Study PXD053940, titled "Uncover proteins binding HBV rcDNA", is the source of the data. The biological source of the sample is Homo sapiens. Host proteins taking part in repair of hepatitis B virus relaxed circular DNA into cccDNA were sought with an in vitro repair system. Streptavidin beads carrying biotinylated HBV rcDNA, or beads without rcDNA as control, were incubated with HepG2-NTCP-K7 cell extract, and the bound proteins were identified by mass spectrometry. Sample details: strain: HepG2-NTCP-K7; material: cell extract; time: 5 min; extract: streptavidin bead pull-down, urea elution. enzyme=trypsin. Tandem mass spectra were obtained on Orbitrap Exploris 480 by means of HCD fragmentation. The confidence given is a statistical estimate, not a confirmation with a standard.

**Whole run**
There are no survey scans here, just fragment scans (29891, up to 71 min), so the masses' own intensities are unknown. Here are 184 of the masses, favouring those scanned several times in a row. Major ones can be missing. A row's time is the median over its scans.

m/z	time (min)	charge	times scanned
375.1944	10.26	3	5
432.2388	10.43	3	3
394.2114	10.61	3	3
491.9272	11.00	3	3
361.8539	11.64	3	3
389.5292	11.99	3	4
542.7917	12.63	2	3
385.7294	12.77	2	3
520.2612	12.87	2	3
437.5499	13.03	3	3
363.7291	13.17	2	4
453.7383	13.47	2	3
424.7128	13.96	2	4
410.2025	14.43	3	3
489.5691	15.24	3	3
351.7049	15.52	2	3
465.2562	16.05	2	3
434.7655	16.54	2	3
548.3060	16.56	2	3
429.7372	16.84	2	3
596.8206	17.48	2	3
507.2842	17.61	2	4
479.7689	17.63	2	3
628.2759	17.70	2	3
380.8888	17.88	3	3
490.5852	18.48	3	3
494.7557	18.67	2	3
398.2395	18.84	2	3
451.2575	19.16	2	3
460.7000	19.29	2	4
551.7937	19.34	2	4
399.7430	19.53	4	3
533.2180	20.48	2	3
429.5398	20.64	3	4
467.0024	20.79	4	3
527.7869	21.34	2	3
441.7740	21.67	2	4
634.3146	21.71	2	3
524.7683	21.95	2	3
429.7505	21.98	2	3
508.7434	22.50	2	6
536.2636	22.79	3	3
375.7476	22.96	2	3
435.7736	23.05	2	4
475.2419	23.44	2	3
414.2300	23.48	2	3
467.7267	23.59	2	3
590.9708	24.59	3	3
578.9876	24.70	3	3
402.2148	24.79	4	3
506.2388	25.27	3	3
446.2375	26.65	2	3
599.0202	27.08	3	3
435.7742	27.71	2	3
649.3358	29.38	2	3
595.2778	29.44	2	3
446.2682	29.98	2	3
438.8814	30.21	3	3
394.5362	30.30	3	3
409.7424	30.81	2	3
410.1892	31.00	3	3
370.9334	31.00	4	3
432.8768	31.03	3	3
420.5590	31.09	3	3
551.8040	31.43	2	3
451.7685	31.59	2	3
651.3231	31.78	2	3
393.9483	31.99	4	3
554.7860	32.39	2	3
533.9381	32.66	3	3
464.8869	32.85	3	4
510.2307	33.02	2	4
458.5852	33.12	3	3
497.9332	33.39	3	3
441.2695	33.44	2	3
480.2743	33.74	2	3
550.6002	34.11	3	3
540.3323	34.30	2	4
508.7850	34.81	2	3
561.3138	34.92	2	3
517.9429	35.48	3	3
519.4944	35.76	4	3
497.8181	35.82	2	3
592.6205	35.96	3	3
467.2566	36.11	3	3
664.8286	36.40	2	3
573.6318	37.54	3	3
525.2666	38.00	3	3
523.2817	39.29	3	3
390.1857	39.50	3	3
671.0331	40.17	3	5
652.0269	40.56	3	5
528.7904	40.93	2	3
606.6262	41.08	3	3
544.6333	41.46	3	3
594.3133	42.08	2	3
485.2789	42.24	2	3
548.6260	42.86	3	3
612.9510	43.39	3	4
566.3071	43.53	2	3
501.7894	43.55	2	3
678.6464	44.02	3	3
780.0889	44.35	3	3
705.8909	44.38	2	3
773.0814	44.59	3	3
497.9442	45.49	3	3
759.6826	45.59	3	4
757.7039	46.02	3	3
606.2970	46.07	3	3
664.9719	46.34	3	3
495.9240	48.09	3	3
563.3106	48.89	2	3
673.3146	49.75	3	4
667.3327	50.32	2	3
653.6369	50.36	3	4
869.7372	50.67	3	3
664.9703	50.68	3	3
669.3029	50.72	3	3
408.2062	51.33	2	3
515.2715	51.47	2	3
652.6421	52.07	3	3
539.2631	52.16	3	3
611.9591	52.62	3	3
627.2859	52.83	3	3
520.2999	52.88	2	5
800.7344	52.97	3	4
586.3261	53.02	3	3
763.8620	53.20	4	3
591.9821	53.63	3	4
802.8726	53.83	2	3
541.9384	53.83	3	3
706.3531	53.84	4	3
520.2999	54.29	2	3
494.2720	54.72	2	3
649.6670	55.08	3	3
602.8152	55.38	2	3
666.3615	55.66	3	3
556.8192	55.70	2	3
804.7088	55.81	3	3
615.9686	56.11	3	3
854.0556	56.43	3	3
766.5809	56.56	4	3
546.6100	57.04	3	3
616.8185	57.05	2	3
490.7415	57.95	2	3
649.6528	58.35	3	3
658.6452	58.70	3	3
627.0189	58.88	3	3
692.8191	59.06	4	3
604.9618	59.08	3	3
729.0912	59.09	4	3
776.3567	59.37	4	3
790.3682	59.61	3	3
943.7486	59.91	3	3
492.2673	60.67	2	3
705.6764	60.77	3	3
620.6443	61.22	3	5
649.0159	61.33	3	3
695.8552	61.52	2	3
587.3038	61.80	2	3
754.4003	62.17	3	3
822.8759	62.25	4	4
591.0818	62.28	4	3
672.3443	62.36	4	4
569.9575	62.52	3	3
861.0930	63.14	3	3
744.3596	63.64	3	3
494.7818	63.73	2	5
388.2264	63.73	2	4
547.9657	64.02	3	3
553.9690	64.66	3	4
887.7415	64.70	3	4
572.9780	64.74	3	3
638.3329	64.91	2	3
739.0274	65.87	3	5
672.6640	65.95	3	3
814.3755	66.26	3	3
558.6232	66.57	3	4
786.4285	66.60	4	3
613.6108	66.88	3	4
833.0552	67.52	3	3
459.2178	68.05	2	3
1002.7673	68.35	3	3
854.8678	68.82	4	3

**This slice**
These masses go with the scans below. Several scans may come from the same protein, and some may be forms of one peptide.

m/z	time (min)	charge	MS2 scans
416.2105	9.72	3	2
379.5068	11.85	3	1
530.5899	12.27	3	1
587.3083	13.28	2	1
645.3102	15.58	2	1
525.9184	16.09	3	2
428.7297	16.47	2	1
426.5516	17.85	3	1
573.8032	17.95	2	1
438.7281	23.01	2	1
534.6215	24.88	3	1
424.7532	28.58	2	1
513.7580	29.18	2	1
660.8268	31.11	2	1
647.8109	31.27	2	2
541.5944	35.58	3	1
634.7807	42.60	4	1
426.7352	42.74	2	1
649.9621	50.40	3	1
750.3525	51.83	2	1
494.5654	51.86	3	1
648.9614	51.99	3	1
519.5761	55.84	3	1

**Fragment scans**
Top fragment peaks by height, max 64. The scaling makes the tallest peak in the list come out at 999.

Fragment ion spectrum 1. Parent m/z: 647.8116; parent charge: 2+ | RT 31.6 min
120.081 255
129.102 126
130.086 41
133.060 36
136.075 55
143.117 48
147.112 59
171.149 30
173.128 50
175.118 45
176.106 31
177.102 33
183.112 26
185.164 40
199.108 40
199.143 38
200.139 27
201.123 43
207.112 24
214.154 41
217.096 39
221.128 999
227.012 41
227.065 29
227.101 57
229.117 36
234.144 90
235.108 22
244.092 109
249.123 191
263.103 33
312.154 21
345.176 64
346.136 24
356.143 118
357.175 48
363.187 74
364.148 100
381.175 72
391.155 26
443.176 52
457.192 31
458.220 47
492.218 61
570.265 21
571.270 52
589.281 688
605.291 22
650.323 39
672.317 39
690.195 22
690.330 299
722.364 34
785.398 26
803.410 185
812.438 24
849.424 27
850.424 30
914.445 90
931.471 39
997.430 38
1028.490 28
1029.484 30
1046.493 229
Best hit: TFDQLTPEESK (0.99)
From: Calumenin (CALU, O43852)
Peak annotations: 120.08 = imm F, 129.10 = y1-H2O, 130.09 = y1-NH3, 147.11 = y1, 199.11 = int TP, 221.13 = a2, 227.10 = int PE, 234.14 = y2, 235.11 = int FD-CO, 244.09 = int DQ, 249.12 = b2, 263.10 = int FD, 345.18 = y3-H2O, 346.14 = b3-H2O, 356.14 = int PEE, 357.18 = int DQL, 363.19 = y3, 364.15 = b3, 443.18 = int PEES, 457.19 = int TPEE, 458.22 = int DQLT, 571.27 = y5-H2O, 589.28 = y5, 605.29 = b5, 672.32 = y6-H2O, 690.33 = y6, 803.41 = y7, 914.45 = y8-NH3, 931.47 = y8, 1028.49 = y9-H2O, 1046.49 = y9

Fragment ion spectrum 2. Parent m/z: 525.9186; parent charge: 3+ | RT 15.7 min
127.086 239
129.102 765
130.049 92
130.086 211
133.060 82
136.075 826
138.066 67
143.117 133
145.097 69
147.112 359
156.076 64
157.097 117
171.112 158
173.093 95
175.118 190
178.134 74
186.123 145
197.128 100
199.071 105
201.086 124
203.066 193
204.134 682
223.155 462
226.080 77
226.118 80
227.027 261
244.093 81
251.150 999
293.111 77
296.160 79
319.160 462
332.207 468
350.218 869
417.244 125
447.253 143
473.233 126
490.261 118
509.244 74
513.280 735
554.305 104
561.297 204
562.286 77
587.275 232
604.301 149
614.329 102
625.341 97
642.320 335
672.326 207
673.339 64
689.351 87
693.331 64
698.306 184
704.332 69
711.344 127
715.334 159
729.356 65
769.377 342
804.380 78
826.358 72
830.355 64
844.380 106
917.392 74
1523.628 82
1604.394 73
Best hit: HLVYESDQNK[Carbamyl]DGK (0.90)
From: Calumenin (CALU, O43852)
Peak annotations: 129.10 = y1-H2O, 130.09 = y1-NH3, 136.08 = imm Y, 147.11 = y1, 186.12 = y2-H2O, 203.07 = int SD, 204.13 = y2, 223.16 = a2, 244.09 = int DQ, 251.15 = b2, 293.11 = int YE, 319.16 = y3, 332.21 = b3-H2O, 350.22 = b3, 473.23 = y4-NH3, 490.26 = y4, 513.28 = b4, 587.28 = y5-NH3, 604.30 = y5, 614.33 = a5, 642.32 = b5, 711.34 = b6-H2O, 729.36 = b6, 830.36 = y7-NH3, 844.38 = b7, 917.39 = y8-NH3

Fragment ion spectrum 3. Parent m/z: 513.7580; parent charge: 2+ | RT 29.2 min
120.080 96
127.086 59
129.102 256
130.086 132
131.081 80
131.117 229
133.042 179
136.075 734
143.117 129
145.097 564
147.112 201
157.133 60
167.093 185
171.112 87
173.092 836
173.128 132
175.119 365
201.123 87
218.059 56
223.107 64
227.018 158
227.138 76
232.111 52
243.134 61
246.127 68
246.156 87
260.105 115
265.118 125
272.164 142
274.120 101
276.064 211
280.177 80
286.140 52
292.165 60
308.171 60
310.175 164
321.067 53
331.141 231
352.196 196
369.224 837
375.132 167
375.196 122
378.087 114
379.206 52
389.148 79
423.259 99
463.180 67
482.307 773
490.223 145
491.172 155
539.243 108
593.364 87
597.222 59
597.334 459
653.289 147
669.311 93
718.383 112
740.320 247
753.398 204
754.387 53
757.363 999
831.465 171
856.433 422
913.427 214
Best hit: IC[Carbamidomethyl]C[Carbamidomethyl]GIIYK (0.99)
From: SIN3-HDAC complex-associated factor (SINHCAF, Q9NP50)
Peak annotations: 129.10 = y1-H2O, 130.09 = y1-NH3, 133.04 = imm C(cam), 136.08 = imm Y, 147.11 = y1, 246.13 = a2, 274.12 = b2, 292.17 = y2-H2O, 310.18 = y2, 423.26 = y3, 463.18 = a4, 491.17 = b4, 593.36 = y5, 753.40 = y6, 913.43 = y7

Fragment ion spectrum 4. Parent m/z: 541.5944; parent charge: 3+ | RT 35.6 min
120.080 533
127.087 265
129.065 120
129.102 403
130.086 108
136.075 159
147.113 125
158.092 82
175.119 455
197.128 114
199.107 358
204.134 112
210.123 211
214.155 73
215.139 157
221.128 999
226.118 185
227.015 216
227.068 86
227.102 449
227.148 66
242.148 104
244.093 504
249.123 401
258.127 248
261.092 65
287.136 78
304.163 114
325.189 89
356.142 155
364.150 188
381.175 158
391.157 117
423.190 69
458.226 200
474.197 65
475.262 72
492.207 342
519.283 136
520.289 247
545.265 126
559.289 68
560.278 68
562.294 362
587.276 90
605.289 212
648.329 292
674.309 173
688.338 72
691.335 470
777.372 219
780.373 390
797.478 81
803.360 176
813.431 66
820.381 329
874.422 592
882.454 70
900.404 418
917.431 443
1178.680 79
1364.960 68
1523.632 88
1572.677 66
Relative to scan 1, the neutral mass is about 328.15 Da heavier. Shared peaks include scan 1's b2, b3 and b5. Moved by the same mass: that scan's y1 to 475.26 (y3 here), y2 to 562.29 (y4 here), y3 to 691.34 (y5 here), y5 to 917.43 (y7 here).
Best hit: TFDQLTPEESK[Carbamyl]ER (0.90)
From: Calumenin (CALU, O43852)
Peak annotations: 120.08 = imm F, 158.09 = y1-NH3, 175.12 = y1, 197.13 = int LT-H2O, 199.11 = int TP, 214.16 = int QL-CO, 215.14 = int LT, 221.13 = a2, 227.10 = int PE, 242.15 = int QL, 244.09 = int DQ, 249.12 = b2, 287.14 = y2-NH3, 304.16 = y2, 356.14 = int PEE, 364.15 = b3, 391.16 = int FDQ, 458.23 = int DQLT, 474.20 = b4-H2O, 475.26 = y3, 492.21 = b4, 545.27 = y4-NH3, 562.29 = y4, 587.28 = b5-H2O, 605.29 = b5, 674.31 = y5-NH3, 691.34 = y5, 820.38 = y6, 900.40 = y7-NH3, 917.43 = y7

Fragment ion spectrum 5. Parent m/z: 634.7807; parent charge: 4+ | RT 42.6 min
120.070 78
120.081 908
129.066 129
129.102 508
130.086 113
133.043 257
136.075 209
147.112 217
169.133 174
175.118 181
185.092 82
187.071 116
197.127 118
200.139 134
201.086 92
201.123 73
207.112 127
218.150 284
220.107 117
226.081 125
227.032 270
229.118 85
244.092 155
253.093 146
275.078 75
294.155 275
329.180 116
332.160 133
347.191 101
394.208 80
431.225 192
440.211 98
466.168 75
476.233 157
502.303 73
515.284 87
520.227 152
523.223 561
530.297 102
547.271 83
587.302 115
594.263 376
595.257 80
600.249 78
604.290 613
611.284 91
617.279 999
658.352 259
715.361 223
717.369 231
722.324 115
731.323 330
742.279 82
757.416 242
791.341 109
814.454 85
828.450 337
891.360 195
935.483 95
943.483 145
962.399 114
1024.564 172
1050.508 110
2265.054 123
Best hit: [Carbamidomethyl]-VHNDAQSFDYDHDAFLGAEEAK (0.70) or other (0.30)
From: Calumenin (CALU, O43852), if the peptide is right
Peak annotations: 120.08 = imm F, 129.07 = int GA, 129.10 = a1, 130.09 = y1-NH3, 136.08 = imm Y, 147.11 = y1, 187.07 = int DA, 200.14 = y2-H2O, 201.09 = int AE, 201.12 = y2-NH3, 218.15 = y2, 253.09 = int DH, 294.16 = b2, 329.18 = y3-H2O, 347.19 = y3, 476.23 = y4, 523.22 = b4, 547.27 = y5, 594.26 = b5, 604.29 = y6, 717.37 = y7, 722.32 = b6, 791.34 = b7-H2O, 935.48 = y9, 1050.51 = y10

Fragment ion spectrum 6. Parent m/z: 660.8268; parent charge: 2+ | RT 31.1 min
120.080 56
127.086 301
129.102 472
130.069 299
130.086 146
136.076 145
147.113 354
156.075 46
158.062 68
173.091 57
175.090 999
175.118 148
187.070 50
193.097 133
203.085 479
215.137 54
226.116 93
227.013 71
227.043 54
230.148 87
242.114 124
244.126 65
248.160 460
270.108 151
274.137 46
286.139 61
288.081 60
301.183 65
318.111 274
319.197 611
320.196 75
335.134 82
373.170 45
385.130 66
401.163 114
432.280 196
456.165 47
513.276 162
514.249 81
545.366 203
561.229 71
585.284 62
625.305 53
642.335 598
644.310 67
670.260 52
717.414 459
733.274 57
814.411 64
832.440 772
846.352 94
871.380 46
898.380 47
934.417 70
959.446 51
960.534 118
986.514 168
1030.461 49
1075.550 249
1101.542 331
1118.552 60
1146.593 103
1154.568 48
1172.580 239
Best hit: MADK[Carbamyl]DGDLIATK (0.85) or other (0.15)
From: Calumenin (CALU, O43852)
Peak annotations: 129.10 = y1-H2O, 130.09 = y1-NH3, 147.11 = y1, 173.09 = int AT, 175.09 = a2, 187.07 = int AD, 203.09 = b2, 230.15 = y2-H2O, 248.16 = y2, 286.14 = int GDL, 288.08 = int DGD, 301.18 = y3-H2O, 318.11 = b3, 319.20 = y3, 401.16 = int DGDL, 432.28 = y4, 545.37 = y5, 717.41 = y7, 832.44 = y8, 986.51 = y9-NH3, 1101.54 = y10-NH3, 1172.58 = y11-NH3

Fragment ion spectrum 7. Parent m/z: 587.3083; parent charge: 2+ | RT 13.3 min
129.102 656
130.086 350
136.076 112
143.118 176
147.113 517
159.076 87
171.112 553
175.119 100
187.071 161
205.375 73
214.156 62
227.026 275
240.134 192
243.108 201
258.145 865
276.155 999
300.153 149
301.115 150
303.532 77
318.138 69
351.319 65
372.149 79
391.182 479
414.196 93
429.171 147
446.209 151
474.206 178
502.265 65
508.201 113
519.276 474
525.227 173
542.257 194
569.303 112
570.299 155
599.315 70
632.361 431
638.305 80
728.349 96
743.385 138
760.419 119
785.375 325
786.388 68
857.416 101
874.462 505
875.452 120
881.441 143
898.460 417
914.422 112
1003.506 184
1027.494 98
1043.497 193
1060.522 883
Best hit: IGENQIKDEK (0.99)
From: Isoform 4 of Caldesmon (CALD1, Q05682-4)
Peak annotations: 129.10 = y1-H2O, 130.09 = y1-NH3, 143.12 = a2, 147.11 = y1, 159.08 = int GE-CO, 171.11 = b2, 187.07 = int GE, 243.11 = int NQ, 258.15 = y2-H2O, 276.16 = y2, 300.15 = b3, 301.12 = int GEN, 372.15 = int ENQ, 391.18 = y3, 414.20 = b4, 429.17 = int GENQ, 519.28 = y4, 525.23 = b5-NH3, 542.26 = b5, 632.36 = y5, 743.39 = y6-NH3, 760.42 = y6, 874.46 = y7, 881.44 = b8-NH3, 898.46 = b8, 1003.51 = y8, 1027.49 = b9, 1043.50 = y9-NH3, 1060.52 = y9

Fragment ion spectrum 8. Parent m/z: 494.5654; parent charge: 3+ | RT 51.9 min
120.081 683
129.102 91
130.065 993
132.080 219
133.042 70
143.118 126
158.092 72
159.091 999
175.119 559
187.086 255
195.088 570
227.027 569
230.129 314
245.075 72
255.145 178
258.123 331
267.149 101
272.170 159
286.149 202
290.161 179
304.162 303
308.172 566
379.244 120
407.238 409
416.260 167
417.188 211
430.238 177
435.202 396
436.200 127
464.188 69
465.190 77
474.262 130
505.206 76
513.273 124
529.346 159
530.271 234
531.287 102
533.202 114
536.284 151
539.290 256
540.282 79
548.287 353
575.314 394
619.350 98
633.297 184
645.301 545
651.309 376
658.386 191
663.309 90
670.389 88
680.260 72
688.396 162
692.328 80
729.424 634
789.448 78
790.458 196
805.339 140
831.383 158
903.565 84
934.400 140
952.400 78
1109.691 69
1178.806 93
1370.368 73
Best hit: HGIVEDWD[Dehydrated]LMER (0.90)
From: Actin-related protein 3 (ACTR3, P61158)
Peak annotations: 158.09 = y1-NH3, 159.09 = imm W, 175.12 = y1, 195.09 = b2, 245.08 = int ED, 286.15 = y2-H2O, 290.16 = b3-H2O, 304.16 = y2, 308.17 = b3, 379.24 = a4, 407.24 = b4, 417.19 = y3-H2O, 435.20 = y3, 465.19 = y7-NH3(2+), 530.27 = y4-H2O, 536.28 = b5, 548.29 = y4, 633.30 = b6-H2O, 645.30 = y5, 651.31 = b6, 831.38 = y6, 934.40 = b8

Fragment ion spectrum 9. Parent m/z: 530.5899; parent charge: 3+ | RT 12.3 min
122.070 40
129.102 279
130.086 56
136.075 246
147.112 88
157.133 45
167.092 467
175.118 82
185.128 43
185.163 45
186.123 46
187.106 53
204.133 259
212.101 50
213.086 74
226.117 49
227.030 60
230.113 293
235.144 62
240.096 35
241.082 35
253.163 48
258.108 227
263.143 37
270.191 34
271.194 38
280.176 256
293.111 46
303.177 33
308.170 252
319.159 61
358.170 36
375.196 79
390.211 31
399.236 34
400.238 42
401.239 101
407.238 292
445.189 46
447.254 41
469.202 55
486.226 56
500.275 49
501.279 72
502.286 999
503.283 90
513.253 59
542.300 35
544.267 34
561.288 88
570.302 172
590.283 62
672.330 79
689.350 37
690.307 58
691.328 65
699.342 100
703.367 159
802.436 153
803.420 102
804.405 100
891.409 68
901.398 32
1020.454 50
Relative to scan 2, the neutral mass is about 14.01 Da heavier. The peaks in common include scan 2's y1, y2 and y3.
Best hit: [Carbamidomethyl]-HLVYESDQNKDGK (0.55) or H[Carbamidomethyl]LVYESDQNKDGK (0.15) or other (0.30)
From: Calumenin (CALU, O43852), if the peptide is right
Peak annotations for the first candidate: 129.10 = y1-H2O, 130.09 = y1-NH3, 136.08 = imm Y, 147.11 = y1, 167.09 = a1, 186.12 = y2-H2O, 187.11 = y2-NH3, 204.13 = y2, 280.18 = a2, 308.17 = b2, 319.16 = y3, 358.17 = int NKD, 407.24 = b3, 447.25 = y4, 486.23 = int DQNK, 544.27 = y5-NH3, 561.29 = y5, 570.30 = b4, 672.33 = y6-NH3, 689.35 = y6, 699.34 = b5, 891.41 = y8, 901.40 = b7, 1020.45 = y9

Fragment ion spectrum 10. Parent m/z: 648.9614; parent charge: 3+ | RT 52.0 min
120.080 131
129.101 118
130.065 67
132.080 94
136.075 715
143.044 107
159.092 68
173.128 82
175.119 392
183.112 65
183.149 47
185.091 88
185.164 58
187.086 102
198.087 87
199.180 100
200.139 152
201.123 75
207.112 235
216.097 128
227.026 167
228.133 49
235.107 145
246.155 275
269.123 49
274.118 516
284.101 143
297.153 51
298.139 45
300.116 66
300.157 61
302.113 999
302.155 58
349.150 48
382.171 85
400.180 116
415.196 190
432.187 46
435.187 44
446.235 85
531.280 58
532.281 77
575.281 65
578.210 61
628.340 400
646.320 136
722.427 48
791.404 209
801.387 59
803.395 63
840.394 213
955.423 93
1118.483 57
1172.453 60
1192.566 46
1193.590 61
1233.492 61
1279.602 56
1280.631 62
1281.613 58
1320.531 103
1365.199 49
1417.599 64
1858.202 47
Best hit: DWILPSDYDH[Carbamidomethyl]AEAEAR (0.90)
From: Calumenin (CALU, O43852)
Peak annotations: 136.08 = imm Y, 159.09 = imm W, 175.12 = y1, 185.09 = int PS, 246.16 = y2, 274.12 = a2, 284.10 = b2-H2O, 300.12 = int PSD, 302.11 = b2, 415.20 = b3, 446.24 = y4, 575.28 = y5, 578.21 = int PSDYD, 646.32 = y6, 840.39 = y7, 955.42 = y8, 1118.48 = y9, 1233.49 = y10, 1320.53 = y11, 1417.60 = y12

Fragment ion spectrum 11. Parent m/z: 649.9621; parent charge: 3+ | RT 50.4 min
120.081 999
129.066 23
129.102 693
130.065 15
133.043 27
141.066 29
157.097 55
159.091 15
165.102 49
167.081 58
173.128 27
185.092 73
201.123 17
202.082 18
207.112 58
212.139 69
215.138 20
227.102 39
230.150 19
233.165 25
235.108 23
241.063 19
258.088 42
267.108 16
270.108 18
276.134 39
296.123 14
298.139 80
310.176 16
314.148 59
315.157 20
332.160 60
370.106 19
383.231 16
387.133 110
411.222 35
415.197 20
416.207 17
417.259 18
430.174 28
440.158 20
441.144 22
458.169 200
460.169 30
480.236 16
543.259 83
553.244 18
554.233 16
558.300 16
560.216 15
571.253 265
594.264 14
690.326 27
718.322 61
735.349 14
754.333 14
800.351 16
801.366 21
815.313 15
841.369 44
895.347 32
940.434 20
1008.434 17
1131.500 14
Best hit: [Carbamidomethyl]-GHDLNEDGLVSWEEYK (0.35) or other (0.65)
From: Calumenin (CALU, O43852), if the peptide is right
Peak annotations: 129.10 = y1-H2O, 159.09 = imm W, 310.18 = y2, 594.26 = b5, 754.33 = y5, 841.37 = y6, 895.35 = b8, 940.43 = y7, 1008.43 = b9

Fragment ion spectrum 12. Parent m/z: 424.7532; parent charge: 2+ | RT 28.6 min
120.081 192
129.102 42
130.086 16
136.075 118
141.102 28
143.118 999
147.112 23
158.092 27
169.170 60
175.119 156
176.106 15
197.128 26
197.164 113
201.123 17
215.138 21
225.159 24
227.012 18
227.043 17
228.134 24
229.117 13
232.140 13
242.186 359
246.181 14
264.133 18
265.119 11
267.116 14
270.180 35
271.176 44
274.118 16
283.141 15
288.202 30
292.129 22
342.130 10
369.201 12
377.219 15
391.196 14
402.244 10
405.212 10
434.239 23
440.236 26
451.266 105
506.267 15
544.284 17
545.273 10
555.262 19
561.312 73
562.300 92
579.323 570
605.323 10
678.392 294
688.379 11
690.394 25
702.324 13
Best hit: no peptide assigned

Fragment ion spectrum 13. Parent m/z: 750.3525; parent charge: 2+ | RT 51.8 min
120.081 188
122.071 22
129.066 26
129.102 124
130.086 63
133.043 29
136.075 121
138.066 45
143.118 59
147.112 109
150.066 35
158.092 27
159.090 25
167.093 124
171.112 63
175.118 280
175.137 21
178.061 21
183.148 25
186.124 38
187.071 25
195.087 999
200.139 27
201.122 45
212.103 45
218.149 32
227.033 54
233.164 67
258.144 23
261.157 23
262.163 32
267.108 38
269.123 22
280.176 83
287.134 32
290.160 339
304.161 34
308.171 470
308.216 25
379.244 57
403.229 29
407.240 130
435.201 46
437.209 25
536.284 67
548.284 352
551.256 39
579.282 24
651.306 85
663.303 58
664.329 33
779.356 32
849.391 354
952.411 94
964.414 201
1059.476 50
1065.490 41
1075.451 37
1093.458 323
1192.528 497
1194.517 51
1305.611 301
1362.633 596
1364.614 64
Relative to scan 8, the neutral mass is about 18.02 Da heavier. Shared peaks include scan 8's b3, b4, b5, b6, y1, y2, y3 and y4. Shifted by that mass: scan 8's b8 to 952.41, y6 to 849.39.
Best hit: HGIVEDWDLMER (0.99)
From: Actin-related protein 3 (ACTR3, P61158)
Peak annotations: 143.12 = int GI-CO, 158.09 = y1-NH3, 159.09 = imm W, 167.09 = a2, 171.11 = int GI, 175.12 = y1, 195.09 = b2, 280.18 = a3, 287.13 = y2-NH3, 290.16 = b3-H2O, 304.16 = y2, 308.17 = b3, 379.24 = a4, 407.24 = b4, 435.20 = y3, 536.28 = b5, 548.28 = y4, 651.31 = b6, 849.39 = y6, 952.41 = b8, 964.41 = y7, 1065.49 = b9, 1075.45 = y8-H2O, 1093.46 = y8, 1192.53 = y9, 1305.61 = y10, 1362.63 = y11

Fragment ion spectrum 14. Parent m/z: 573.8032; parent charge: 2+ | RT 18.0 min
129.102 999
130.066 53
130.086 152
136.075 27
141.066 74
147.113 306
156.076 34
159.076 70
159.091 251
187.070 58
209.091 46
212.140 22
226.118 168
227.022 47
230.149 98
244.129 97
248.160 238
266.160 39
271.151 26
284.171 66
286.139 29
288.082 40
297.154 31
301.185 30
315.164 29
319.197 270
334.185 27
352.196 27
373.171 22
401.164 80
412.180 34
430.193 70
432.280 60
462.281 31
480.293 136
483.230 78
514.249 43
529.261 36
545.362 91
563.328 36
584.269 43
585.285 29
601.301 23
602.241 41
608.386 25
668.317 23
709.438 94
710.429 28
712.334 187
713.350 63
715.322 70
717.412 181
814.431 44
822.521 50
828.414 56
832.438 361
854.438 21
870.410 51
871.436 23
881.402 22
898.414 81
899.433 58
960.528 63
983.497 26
Relative to scan 6, the neutral mass is about 174.05 Da lighter. Recurring here: scan 6's y1, y2, y3, y4, y5, y7 and y8.
Best hit: ADKDGDLIATK (0.99)
From: Calumenin (CALU, O43852)
Peak annotations: 129.10 = y1-H2O, 130.09 = y1-NH3, 147.11 = y1, 159.08 = a2, 187.07 = b2, 230.15 = y2-H2O, 244.13 = int DK, 248.16 = y2, 286.14 = int GDL, 288.08 = int DGD, 297.15 = b3-H2O, 301.19 = y3-H2O, 315.16 = b3, 319.20 = y3, 401.16 = int DGDL, 412.18 = b4-H2O, 430.19 = b4, 432.28 = y4, 545.36 = y5, 602.24 = b6, 715.32 = b7, 717.41 = y7, 814.43 = y8-H2O, 828.41 = b8, 832.44 = y8, 960.53 = y9

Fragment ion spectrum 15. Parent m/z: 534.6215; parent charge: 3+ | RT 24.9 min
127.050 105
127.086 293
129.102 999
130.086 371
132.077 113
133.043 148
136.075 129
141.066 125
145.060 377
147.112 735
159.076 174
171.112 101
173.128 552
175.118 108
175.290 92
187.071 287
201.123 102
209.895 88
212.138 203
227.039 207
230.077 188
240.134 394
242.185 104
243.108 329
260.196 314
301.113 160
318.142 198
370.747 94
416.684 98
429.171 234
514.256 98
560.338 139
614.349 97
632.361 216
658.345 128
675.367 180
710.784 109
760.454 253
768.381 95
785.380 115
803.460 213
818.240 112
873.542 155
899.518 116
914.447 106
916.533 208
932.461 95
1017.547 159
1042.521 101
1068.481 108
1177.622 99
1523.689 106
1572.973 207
Best hit: GSIGENQIKDEK[Carbamyl]IK (0.70) or GSIGENQIK[Carbamyl]DEKIK (0.10) or other (0.20)
From: Isoform 4 of Caldesmon (CALD1, Q05682-4), if the peptide is right
Peak annotations for the first candidate: 127.05 = b2-H2O, 129.10 = y1-H2O, 130.09 = y1-NH3, 145.06 = b2, 147.11 = y1, 240.13 = b3-H2O, 242.19 = y2-H2O, 260.20 = y2, 301.11 = int GEN, 429.17 = int GENQ, 560.34 = y4, 658.35 = y5-NH3, 675.37 = y5, 803.46 = y6, 899.52 = y7-NH3, 1042.52 = b10

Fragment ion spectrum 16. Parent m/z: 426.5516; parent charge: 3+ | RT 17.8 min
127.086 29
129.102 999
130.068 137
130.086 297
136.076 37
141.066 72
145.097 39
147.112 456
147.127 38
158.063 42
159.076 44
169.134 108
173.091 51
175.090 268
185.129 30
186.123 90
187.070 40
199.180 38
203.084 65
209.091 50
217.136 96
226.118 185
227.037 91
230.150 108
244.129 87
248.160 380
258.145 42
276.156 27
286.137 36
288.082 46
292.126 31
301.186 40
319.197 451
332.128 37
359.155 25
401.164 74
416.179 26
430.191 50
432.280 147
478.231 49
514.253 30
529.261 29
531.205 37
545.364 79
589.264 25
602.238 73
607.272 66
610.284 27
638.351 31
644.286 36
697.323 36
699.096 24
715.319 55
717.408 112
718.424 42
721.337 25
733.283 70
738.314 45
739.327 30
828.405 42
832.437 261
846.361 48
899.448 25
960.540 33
Against scan 6, the neutral mass is about 43.01 Da lighter. The peaks in common include that scan's b2, y1, y2, y3, y4, y5, y7 and y8.
Best hit: MADKDGDLIATK (0.99)
From: Calumenin (CALU, O43852)
Peak annotations: 129.10 = y1-H2O, 130.09 = y1-NH3, 145.10 = int AT-CO, 147.11 = y1, 159.08 = int AD-CO, 173.09 = int AT, 175.09 = a2, 185.13 = int IA, 187.07 = int AD, 203.08 = b2, 230.15 = y2-H2O, 244.13 = int DK, 248.16 = y2, 286.14 = int GDL, 288.08 = int DGD, 301.19 = y3-H2O, 319.20 = y3, 359.16 = int DKD, 401.16 = int DGDL, 416.18 = int DKDG, 430.19 = int ADKD, 432.28 = y4, 545.36 = y5, 717.41 = y7, 733.28 = b7, 832.44 = y8, 846.36 = b8, 960.54 = y9

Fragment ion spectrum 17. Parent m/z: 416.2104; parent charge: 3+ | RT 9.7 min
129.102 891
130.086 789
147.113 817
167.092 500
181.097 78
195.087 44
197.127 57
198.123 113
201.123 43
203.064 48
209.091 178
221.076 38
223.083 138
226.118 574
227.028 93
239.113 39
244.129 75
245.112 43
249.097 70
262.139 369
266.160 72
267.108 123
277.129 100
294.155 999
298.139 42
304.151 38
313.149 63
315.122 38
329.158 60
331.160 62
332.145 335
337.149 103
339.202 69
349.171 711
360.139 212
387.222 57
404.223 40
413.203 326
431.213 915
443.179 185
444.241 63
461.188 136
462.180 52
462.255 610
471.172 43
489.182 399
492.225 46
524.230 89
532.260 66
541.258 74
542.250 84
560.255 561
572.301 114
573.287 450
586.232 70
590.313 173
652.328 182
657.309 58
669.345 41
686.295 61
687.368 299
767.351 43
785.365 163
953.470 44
Best hit: [Carbamidomethyl]-VHHEPQLSDK (0.65) or VH[Carbamidomethyl]HEPQLSDK (0.10) or other (0.25)
From: Calumenin (CALU, O43852), if the peptide is right
Peak annotations for the first candidate: 129.10 = a1, 130.09 = y1-NH3, 147.11 = y1, 198.12 = int PQ-CO, 201.12 = int LS, 203.06 = int SD, 226.12 = int PQ, 239.11 = int HE-CO, 244.13 = y2-H2O, 245.11 = y2-NH3, 249.10 = int HE-H2O, 262.14 = y2, 266.16 = a2, 267.11 = int HE, 294.16 = b2, 329.16 = b5(2+), 331.16 = y3-H2O, 332.15 = y3-NH3, 339.20 = int PQL, 349.17 = y3, 413.20 = b3-H2O, 431.21 = b3, 444.24 = y4-H2O, 462.26 = y4, 532.26 = a4, 541.26 = int PQLSD, 542.25 = b4-H2O, 560.26 = b4, 572.30 = y5-H2O, 573.29 = y5-NH3, 590.31 = y5, 657.31 = b5, 687.37 = y6, 767.35 = b6-H2O, 785.37 = b6, 953.47 = y8

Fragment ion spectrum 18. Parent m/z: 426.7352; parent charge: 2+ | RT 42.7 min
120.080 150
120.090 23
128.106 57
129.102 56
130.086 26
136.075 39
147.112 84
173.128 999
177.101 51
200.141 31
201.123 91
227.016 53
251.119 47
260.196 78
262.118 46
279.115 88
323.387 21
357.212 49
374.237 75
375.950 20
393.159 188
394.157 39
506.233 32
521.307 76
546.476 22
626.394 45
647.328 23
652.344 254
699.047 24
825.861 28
Best hit: SIMFNLK (0.70) or SLMFNLK (0.25)
From: Death-inducer obliterator 1 (DIDO1, Q9BTC0) (or a close relative)
Peak annotations for the first candidate: 120.08 = imm F, 129.10 = y1-H2O, 130.09 = y1-NH3, 147.11 = y1, 173.13 = a2, 201.12 = b2, 251.12 = int MF-CO, 260.20 = y2, 262.12 = int FN, 279.12 = int MF, 357.21 = y3-NH3, 374.24 = y3, 393.16 = int MFN, 521.31 = y4, 652.34 = y5

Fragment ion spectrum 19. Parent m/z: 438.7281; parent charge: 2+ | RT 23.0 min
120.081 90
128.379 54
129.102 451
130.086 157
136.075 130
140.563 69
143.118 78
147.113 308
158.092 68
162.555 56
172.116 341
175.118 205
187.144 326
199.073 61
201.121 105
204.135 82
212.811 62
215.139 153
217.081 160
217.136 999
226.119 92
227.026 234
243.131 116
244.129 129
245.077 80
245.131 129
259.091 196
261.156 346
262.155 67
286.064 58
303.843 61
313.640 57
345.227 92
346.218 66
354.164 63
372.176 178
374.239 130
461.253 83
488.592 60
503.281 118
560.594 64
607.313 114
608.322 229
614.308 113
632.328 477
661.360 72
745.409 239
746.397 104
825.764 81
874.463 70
Best hit: MLEELNK (0.99)
From: Death-inducer obliterator 1 (DIDO1, Q9BTC0)
Peak annotations: 129.10 = y1-H2O, 130.09 = y1-NH3, 147.11 = y1, 217.14 = a2, 244.13 = y2-NH3, 245.13 = b2, 261.16 = y2, 354.16 = int LEE-H2O, 372.18 = int LEE, 374.24 = y3, 503.28 = y4, 614.31 = y5-H2O, 632.33 = y5, 745.41 = y6

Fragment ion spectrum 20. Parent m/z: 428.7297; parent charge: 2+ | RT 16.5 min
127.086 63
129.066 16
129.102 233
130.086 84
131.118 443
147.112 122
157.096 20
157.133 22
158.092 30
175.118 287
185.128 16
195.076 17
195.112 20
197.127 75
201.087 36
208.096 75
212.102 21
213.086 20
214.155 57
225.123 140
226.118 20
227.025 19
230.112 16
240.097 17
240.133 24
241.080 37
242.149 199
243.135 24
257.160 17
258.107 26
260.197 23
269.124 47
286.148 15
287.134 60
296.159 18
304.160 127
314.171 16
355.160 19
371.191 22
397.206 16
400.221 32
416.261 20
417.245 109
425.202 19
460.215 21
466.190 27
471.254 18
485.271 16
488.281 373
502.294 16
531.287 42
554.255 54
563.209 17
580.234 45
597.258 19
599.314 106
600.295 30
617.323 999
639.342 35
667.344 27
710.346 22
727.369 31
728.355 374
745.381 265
Best hit: [Carbamyl]-LDPNVQK (0.35) or other (0.65)
From: Parafibromin (CDC73, Q6P1J9), if the peptide is right
Peak annotations: 129.10 = a1, 130.09 = y1-NH3, 147.11 = y1, 157.10 = b1, 257.16 = y2-H2O, 466.19 = b4-NH3, 471.25 = y4-NH3, 488.28 = y4, 710.35 = b6

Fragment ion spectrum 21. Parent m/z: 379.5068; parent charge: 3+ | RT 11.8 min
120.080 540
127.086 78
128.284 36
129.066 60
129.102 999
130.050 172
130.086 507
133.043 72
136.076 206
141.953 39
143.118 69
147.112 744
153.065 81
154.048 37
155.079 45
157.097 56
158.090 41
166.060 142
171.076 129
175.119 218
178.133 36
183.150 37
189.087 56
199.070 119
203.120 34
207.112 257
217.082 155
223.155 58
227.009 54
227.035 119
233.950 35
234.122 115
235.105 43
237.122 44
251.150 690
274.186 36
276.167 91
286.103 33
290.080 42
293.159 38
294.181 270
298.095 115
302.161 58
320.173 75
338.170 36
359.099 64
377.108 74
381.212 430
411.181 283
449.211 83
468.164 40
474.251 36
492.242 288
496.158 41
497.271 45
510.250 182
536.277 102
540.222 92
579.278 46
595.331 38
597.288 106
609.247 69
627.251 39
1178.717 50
Best hit: LHC[Carbamidomethyl]ESESFK (0.99)
From: DNA-directed RNA polymerases I, II, and III subunit RPABC3 (POLR2H, P52434)
Peak annotations: 120.08 = imm F, 129.10 = y1-H2O, 130.09 = y1-NH3, 133.04 = imm C(cam), 147.11 = y1, 189.09 = int ES-CO, 199.07 = int ES-H2O, 207.11 = int SF-CO, 217.08 = int ES, 223.16 = a2, 235.11 = int SF, 251.15 = b2, 276.17 = y2-H2O, 290.08 = int C[Carbamidomethyl]E, 294.18 = y2, 298.10 = int HC[Carbamidomethyl], 381.21 = y3, 411.18 = b3, 492.24 = y4-H2O, 510.25 = y4, 540.22 = b4, 579.28 = y5-H2O, 597.29 = y5, 609.25 = b5-H2O, 627.25 = b5

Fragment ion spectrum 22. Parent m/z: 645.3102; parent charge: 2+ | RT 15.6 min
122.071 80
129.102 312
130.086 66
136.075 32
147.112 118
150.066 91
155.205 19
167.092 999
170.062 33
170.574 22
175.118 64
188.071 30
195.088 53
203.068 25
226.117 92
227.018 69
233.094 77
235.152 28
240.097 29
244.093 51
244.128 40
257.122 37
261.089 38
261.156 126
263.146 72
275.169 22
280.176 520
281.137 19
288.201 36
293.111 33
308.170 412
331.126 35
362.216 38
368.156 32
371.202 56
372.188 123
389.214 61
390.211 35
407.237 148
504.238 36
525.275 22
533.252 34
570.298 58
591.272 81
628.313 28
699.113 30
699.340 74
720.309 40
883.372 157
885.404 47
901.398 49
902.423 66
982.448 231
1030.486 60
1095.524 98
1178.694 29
Best hit: [Carbamidomethyl]-HLVYESDQNK (0.75) or H[Carbamidomethyl]LVYESDQNK (0.10)
From: Calumenin (CALU, O43852)
Peak annotations for the first candidate: 129.10 = y1-H2O, 130.09 = y1-NH3, 136.08 = imm Y, 147.11 = y1, 167.09 = a1, 195.09 = b1, 244.09 = int DQ, 244.13 = y2-NH3, 261.16 = y2, 280.18 = a2, 293.11 = int YE, 308.17 = b2, 331.13 = int SDQ, 371.20 = y3-H2O, 372.19 = y3-NH3, 389.21 = y3, 407.24 = b3, 504.24 = y4, 570.30 = b4, 591.27 = y5, 699.34 = b5, 720.31 = y6, 883.37 = y7, 901.40 = b7, 982.45 = y8, 1095.52 = y9

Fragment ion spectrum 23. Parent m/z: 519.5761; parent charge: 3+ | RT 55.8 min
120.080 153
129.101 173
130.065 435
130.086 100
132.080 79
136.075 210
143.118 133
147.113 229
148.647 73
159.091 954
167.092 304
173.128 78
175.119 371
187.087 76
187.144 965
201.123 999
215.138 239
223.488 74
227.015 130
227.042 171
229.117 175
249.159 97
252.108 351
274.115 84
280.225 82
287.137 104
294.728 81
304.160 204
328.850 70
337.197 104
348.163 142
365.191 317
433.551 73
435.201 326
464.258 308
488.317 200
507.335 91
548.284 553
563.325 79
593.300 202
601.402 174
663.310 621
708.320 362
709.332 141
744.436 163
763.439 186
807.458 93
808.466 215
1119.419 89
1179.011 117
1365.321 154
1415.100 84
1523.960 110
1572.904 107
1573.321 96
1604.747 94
Best hit: [Carbamidomethyl]-HGIVEDWDLMER (0.45) or H[Carbamidomethyl]GIVEDWDLMER (0.25) or other (0.30)
From: Actin-related protein 3 (ACTR3, P61158), if the peptide is right
Peak annotations for the first candidate: 159.09 = imm W, 167.09 = a1, 175.12 = y1, 201.12 = int VE-CO, 229.12 = int VE, 252.11 = b2, 287.14 = y2-NH3, 304.16 = y2, 337.20 = a3, 365.19 = b3, 435.20 = y3, 464.26 = b4, 548.28 = y4, 593.30 = b5, 663.31 = y5, 708.32 = b6

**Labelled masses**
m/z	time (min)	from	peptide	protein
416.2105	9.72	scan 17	[Carbamidomethyl]-VHHEPQLSDK (uncertain)	CALU, if the peptide is right
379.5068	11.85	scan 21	LHC[Carbamidomethyl]ESESFK	POLR2H
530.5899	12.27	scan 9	[Carbamidomethyl]-HLVYESDQNKDGK (uncertain)	CALU, if the peptide is right
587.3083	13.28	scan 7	IGENQIKDEK	CALD1
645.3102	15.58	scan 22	[Carbamidomethyl]-HLVYESDQNK (site uncertain)	CALU
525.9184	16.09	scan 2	HLVYESDQNK[Carbamyl]DGK	CALU
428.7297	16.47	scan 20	[Carbamyl]-LDPNVQK (only a guess)	CDC73, if the peptide is right
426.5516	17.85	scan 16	MADKDGDLIATK	CALU
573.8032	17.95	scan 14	ADKDGDLIATK	CALU
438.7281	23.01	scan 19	MLEELNK	DIDO1
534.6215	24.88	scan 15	GSIGENQIKDEK[Carbamyl]IK (uncertain)	CALD1, if the peptide is right
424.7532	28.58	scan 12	not assigned	-
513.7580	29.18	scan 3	IC[Carbamidomethyl]C[Carbamidomethyl]GIIYK	SINHCAF
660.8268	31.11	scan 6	MADK[Carbamyl]DGDLIATK	CALU
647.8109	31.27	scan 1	TFDQLTPEESK	CALU
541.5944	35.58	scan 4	TFDQLTPEESK[Carbamyl]ER	CALU
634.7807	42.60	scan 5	[Carbamidomethyl]-VHNDAQSFDYDHDAFLGAEEAK (uncertain)	CALU, if the peptide is right
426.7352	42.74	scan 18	SIMFNLK (I or L uncertain)	DIDO1 (or a close relative)
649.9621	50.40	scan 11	[Carbamidomethyl]-GHDLNEDGLVSWEEYK (only a guess)	CALU, if the peptide is right
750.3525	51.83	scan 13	HGIVEDWDLMER	ACTR3
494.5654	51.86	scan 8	HGIVEDWD[Dehydrated]LMER	ACTR3
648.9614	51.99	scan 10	DWILPSDYDH[Carbamidomethyl]AEAEAR	CALU
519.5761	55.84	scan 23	[Carbamidomethyl]-HGIVEDWDLMER (only a guess)	ACTR3, if the peptide is right

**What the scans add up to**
- Scans 1, 2, 4, 6, 10, 14, 16 and 22: 7 peptides of Calumenin (CALU, O43852). These scans cover residues 60-72, 162-173 and 256-284 of its 315 residues. Scans 5, 9, 11 and 17 may belong here too.
- Scans 18 and 19: 2 peptides of Death-inducer obliterator 1 (DIDO1, Q9BTC0). These scans cover residues 727-733 and 1478-1484 of its 2240 residues. 1 of the peptides could also come from a close relative.